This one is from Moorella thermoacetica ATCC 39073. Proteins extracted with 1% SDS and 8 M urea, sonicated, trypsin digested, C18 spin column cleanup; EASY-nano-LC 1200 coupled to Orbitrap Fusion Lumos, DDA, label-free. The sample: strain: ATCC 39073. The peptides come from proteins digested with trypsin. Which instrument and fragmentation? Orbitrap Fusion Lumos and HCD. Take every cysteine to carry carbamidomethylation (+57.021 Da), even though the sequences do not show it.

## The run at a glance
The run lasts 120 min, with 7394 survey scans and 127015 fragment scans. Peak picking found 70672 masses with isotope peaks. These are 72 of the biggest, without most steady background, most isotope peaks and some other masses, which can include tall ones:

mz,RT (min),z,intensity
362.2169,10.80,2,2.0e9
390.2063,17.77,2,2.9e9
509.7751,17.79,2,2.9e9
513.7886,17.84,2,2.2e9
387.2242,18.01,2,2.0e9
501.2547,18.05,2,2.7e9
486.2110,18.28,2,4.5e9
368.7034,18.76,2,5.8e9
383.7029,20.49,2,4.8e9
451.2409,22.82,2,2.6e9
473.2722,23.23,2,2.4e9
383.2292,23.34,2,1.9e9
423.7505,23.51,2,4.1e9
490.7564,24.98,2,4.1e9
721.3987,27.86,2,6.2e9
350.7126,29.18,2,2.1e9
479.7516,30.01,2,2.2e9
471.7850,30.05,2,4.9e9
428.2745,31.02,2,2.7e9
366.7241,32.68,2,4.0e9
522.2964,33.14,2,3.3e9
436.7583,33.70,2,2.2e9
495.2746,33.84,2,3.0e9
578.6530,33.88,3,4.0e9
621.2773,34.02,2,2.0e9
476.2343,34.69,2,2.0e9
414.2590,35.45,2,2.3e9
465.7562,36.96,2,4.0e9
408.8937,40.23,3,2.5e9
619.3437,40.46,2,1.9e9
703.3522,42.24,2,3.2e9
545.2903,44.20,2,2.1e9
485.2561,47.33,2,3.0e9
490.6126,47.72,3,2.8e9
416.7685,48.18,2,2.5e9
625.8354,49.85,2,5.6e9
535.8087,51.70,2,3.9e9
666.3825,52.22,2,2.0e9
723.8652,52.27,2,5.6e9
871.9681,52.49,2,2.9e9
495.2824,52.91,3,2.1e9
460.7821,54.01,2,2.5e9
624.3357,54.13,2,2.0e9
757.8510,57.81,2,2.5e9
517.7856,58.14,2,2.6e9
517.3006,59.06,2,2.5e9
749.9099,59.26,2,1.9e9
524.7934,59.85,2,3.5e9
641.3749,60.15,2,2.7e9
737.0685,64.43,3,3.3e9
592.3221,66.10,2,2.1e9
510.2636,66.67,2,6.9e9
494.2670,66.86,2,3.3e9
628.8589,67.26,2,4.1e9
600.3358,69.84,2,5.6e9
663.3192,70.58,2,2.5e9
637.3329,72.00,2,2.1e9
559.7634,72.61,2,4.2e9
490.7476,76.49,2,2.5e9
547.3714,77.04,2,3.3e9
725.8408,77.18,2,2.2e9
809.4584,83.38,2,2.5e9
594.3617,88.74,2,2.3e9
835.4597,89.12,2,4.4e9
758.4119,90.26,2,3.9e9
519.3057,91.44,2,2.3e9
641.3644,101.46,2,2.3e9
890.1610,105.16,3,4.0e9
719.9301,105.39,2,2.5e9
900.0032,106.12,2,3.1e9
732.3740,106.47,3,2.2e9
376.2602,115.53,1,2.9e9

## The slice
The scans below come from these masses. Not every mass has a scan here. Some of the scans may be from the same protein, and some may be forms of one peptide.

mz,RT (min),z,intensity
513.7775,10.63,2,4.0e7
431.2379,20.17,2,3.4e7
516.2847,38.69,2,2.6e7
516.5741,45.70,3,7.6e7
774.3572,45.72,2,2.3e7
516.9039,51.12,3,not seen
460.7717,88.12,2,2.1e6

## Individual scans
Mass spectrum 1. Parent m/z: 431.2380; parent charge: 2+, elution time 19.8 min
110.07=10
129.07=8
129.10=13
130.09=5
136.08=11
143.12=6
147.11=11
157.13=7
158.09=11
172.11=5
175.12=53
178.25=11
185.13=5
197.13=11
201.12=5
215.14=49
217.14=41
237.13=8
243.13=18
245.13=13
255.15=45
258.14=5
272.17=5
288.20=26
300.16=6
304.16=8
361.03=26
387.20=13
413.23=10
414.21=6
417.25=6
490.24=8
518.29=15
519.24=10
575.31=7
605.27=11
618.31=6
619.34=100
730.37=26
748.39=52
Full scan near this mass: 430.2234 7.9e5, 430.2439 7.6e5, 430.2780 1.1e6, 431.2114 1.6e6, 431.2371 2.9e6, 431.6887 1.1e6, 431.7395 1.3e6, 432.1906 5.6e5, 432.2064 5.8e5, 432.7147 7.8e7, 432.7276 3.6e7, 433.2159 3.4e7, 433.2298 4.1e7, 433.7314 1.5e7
Peptide call: IETTELR, very high
Protein: Large ribosomal subunit protein bL17 (rplQ, Q2RFS7)
Ion assignments: 175.12 = y1, 288.20 = y2, 417.25 = y3, 518.29 = y4, 619.34 = y5, 748.39 = y6, 243.13 = b2, 158.09 = y1-NH3, 730.37 = y6-H2O, 215.14 = a2

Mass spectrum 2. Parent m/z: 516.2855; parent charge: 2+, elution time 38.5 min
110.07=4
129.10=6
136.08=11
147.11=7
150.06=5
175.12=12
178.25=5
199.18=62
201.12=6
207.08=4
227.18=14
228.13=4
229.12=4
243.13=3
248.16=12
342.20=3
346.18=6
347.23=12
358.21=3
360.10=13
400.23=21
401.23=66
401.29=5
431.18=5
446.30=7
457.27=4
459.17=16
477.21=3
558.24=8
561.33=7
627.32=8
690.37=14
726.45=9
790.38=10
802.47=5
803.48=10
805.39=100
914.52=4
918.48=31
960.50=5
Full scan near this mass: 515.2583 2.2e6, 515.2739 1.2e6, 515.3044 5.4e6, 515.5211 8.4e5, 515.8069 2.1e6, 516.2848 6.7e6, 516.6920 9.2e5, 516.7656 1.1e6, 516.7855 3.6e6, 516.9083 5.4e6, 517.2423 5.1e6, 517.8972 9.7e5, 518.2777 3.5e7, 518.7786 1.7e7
Peptide call: LLDEDVVTK, very high
Protein: Large ribosomal subunit protein bL17 (rplQ, Q2RFS7)
Ion assignments: 147.11 = y1, 248.16 = y2, 347.23 = y3, 446.30 = y4, 561.33 = y5, 690.37 = y6, 805.39 = y7, 918.48 = y8, 227.18 = b2, 342.20 = b3, 129.10 = y1-H2O, 199.18 = a2, 201.12 = int VT, 360.10 = int DED, 459.17 = int DEDV

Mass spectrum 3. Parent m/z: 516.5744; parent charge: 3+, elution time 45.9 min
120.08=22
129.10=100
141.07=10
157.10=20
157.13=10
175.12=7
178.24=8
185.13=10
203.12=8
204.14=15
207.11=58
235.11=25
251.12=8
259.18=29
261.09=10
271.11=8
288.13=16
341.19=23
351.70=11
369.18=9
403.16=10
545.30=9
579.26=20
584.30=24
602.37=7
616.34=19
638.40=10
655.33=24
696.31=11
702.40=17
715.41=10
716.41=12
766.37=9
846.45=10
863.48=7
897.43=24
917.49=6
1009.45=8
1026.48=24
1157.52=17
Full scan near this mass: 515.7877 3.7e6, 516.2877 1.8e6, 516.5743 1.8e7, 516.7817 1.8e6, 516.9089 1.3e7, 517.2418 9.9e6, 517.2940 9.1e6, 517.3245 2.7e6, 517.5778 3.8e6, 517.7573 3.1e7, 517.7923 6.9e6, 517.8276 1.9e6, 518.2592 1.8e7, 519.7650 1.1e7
Peptide call: GVSFMENQAGWHGK, very high
Protein: Transketolase subunit A (Moth_0236, Q2RLW8)
Ion assignments: 204.14 = y2, 341.19 = y3, 584.30 = y5, 655.33 = y6, 897.43 = y8, 1026.48 = y9, 1157.52 = y10, 579.26 = y10^2, 696.31 = y12^2, 157.10 = b2, 766.37 = y7-NH3, 1009.45 = y9-NH3, 129.10 = a2, 207.11 = int SF-CO, 235.11 = int SF, 261.09 = int ME, 120.08 = imm F
Probable co-eluting peptide: IAMVAGELAR (2+, m/z 515.79): 175.12 = y1, 185.13 = b2, 545.30 = y5, 616.34 = y6, 715.41 = y7, 846.45 = y8, 917.49 = y9

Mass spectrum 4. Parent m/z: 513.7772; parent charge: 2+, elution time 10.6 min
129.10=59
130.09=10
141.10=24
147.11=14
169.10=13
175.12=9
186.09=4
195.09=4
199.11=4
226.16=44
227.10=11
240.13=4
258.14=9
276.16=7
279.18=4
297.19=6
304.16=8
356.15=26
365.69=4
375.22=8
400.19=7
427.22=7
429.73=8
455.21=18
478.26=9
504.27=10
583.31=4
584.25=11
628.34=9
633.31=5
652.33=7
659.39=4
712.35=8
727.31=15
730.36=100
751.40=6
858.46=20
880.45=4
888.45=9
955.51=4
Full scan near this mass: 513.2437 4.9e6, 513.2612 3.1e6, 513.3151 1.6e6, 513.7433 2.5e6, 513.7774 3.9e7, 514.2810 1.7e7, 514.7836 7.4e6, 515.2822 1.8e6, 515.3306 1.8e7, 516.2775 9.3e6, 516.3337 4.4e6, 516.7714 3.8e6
Peptide call: APKPEEVEK, very high
Protein: Transketolase subunit A (Moth_0236, Q2RLW8)
Ion assignments: 147.11 = y1, 276.16 = y2, 375.22 = y3, 504.27 = y4, 633.31 = y5, 730.36 = y6, 365.69 = y6^2, 858.46 = y7, 429.73 = y7^2, 955.51 = y8, 478.26 = y8^2, 169.10 = b2, 297.19 = b3, 652.33 = b6, 751.40 = b7, 880.45 = b8, 129.10 = y1-H2O, 130.09 = y1-NH3, 258.14 = y2-H2O, 712.35 = y6-H2O, 279.18 = b3-H2O, 141.10 = a2, 199.11 = int PE-CO, 226.16 = int PK, 227.10 = int PE, 356.15 = int PEE, 455.21 = int PEEV, 584.25 = int PEEVE

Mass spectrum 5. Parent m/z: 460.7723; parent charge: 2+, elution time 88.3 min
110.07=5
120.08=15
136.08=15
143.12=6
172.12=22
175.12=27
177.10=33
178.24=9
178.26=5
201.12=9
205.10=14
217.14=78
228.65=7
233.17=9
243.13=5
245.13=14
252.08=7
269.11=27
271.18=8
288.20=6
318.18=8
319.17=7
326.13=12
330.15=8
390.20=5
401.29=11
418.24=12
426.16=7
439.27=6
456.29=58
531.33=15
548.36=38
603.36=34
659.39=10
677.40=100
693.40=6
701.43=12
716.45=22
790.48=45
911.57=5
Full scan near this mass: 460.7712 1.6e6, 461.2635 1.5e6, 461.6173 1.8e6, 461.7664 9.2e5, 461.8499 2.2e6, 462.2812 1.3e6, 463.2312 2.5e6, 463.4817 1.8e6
Peptide call: GFLFPALR, very high
Protein: Abortive infection protein (Moth_1913, Q2RH76)
Ion assignments: 175.12 = y1, 288.20 = y2, 456.29 = y4, 228.65 = y4^2, 603.36 = y5, 716.45 = y6, 205.10 = b2, 318.18 = b3, 271.18 = y2-NH3, 439.27 = y4-NH3, 177.10 = a2, 120.08 = imm F
Probable co-eluting peptide: MLEFLLR (2+, m/z 461.27): 245.13 = b2, 401.29 = y3, 548.36 = y4, 677.40 = y5, 790.48 = y6

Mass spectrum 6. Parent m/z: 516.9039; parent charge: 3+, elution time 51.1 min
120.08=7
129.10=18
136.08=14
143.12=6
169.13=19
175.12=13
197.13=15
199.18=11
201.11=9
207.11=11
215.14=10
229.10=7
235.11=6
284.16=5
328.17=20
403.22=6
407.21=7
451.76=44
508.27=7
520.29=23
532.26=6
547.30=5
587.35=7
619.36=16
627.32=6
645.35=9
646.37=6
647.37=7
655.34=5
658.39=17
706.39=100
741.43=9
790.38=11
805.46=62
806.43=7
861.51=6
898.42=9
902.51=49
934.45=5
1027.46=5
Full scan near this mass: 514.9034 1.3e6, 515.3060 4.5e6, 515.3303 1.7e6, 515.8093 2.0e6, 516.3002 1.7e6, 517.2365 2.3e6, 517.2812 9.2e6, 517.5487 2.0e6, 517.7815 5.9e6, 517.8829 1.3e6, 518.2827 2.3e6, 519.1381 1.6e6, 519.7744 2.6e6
Peptide call: GVSFMEN(deam)QAGWHGK, low; or GVSFMENQ(deam)AGWHGK, very low
Same sequence; the site is what is uncertain.
Protein: Transketolase subunit A (Moth_0236, Q2RLW8), if the peptide is right
Ion assignments (top candidate): 655.34 = y6, 328.17 = y6^2, 898.42 = y8, 1027.46 = y9, 129.10 = a2, 120.08 = imm F

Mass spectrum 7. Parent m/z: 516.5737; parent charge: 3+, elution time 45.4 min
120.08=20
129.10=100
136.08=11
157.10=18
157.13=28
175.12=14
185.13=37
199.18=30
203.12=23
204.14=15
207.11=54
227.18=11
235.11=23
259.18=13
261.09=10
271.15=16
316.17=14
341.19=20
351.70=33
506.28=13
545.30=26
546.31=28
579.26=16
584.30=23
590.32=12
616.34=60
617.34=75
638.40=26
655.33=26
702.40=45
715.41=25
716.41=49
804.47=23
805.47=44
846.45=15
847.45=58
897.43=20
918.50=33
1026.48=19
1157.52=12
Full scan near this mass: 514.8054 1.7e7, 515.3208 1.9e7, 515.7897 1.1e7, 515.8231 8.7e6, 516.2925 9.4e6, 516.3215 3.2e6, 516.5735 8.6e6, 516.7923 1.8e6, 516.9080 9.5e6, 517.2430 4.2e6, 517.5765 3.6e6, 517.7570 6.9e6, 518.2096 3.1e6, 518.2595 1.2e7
Same precursor as scan 3 and at about the same time. Recurring here: that scan's y2, y3, y5, y6, y8, y9, y10 and y10^2.
Peptide call: GVSFMENQAGWHGK, very high
Protein: Transketolase subunit A (Moth_0236, Q2RLW8)
Ion assignments: 204.14 = y2, 341.19 = y3, 584.30 = y5, 655.33 = y6, 897.43 = y8, 1026.48 = y9, 1157.52 = y10, 579.26 = y10^2, 157.10 = b2, 129.10 = a2, 120.08 = imm F
Probable co-eluting peptide: IAMVAGELAR (2+, m/z 515.79): 175.12 = y1, 185.13 = b2, 316.17 = b3, 545.30 = y5, 616.34 = y6, 715.41 = y7, 846.45 = y8

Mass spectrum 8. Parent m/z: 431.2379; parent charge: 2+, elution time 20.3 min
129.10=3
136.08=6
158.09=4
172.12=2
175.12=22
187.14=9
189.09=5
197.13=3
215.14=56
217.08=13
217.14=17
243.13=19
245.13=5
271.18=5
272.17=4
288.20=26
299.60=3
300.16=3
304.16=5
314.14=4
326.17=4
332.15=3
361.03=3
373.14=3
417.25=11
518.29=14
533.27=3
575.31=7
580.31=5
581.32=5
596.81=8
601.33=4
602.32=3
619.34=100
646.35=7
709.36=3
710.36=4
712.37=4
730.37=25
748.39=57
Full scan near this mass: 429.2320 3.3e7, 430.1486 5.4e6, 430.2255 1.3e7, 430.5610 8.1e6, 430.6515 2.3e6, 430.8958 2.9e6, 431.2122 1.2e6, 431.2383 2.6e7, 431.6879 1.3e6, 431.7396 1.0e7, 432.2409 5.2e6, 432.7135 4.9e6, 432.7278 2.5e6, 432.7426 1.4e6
The same precursor as scan 1 and at about the same time. The peaks in common include that scan's b2, y1, y2, y3, y4, y5 and y6.
Peptide call: IETTELR, very high
Protein: Large ribosomal subunit protein bL17 (rplQ, Q2RFS7)
Ion assignments: 175.12 = y1, 288.20 = y2, 417.25 = y3, 518.29 = y4, 619.34 = y5, 748.39 = y6, 243.13 = b2, 158.09 = y1-NH3, 271.18 = y2-NH3, 601.33 = y5-H2O, 602.32 = y5-NH3, 730.37 = y6-H2O, 326.17 = b3-H2O, 215.14 = a2, 314.14 = int ETT-H2O, 332.15 = int ETT

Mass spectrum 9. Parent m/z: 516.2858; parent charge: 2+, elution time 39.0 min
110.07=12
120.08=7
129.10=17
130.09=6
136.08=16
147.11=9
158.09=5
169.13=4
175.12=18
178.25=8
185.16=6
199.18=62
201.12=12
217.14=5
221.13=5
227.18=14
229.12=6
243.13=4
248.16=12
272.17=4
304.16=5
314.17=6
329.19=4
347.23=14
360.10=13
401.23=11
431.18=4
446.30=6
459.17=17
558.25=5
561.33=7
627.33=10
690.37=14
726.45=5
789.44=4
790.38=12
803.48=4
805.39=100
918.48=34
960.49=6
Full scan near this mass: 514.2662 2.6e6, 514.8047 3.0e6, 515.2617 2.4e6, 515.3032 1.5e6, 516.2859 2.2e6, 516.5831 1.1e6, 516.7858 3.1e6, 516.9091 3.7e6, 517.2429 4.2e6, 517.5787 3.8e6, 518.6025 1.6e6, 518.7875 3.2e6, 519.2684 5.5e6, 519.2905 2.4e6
Same precursor as scan 2 and at about the same time. Shared peaks include scan 2's y1, y2, y3, y4, y5, y6, y7 and y8.
Peptide call: LLDEDVVTK, very high
Protein: Large ribosomal subunit protein bL17 (rplQ, Q2RFS7)
Ion assignments: 147.11 = y1, 248.16 = y2, 347.23 = y3, 446.30 = y4, 561.33 = y5, 690.37 = y6, 805.39 = y7, 918.48 = y8, 227.18 = b2, 129.10 = y1-H2O, 130.09 = y1-NH3, 199.18 = a2, 201.12 = int VT, 229.12 = int LD, 314.17 = int DVV, 360.10 = int DED, 459.17 = int DEDV

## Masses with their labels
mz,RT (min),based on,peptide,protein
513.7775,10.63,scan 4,APKPEEVEK,Transketolase subunit A (Q2RLW8)
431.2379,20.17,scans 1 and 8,IETTELR,rplQ
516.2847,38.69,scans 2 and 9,LLDEDVVTK,rplQ
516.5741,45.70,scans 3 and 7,GVSFMENQAGWHGK,Transketolase subunit A (Q2RLW8)
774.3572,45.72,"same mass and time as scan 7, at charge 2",GVSFMENQAGWHGK,Transketolase subunit A (Q2RLW8)
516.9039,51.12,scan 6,GVSFMEN(deam)QAGWHGK (only a guess),"Transketolase subunit A (Q2RLW8), if the peptide is right"
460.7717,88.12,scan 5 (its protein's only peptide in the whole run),GFLFPALR,Abortive infection protein (Q2RH76) (rests on one peptide)

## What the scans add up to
- Scans 1, 2, 8 and 9: 2 peptides of Large ribosomal subunit protein bL17 (rplQ, Q2RFS7). These scans cover residues 30-36 and 66-74 of its 112 residues.
- Scans 3, 4 and 7: 2 peptides of Transketolase subunit A (Moth_0236, Q2RLW8). These scans cover residues 243-265 of its 271 residues. Scan 6 may belong here too.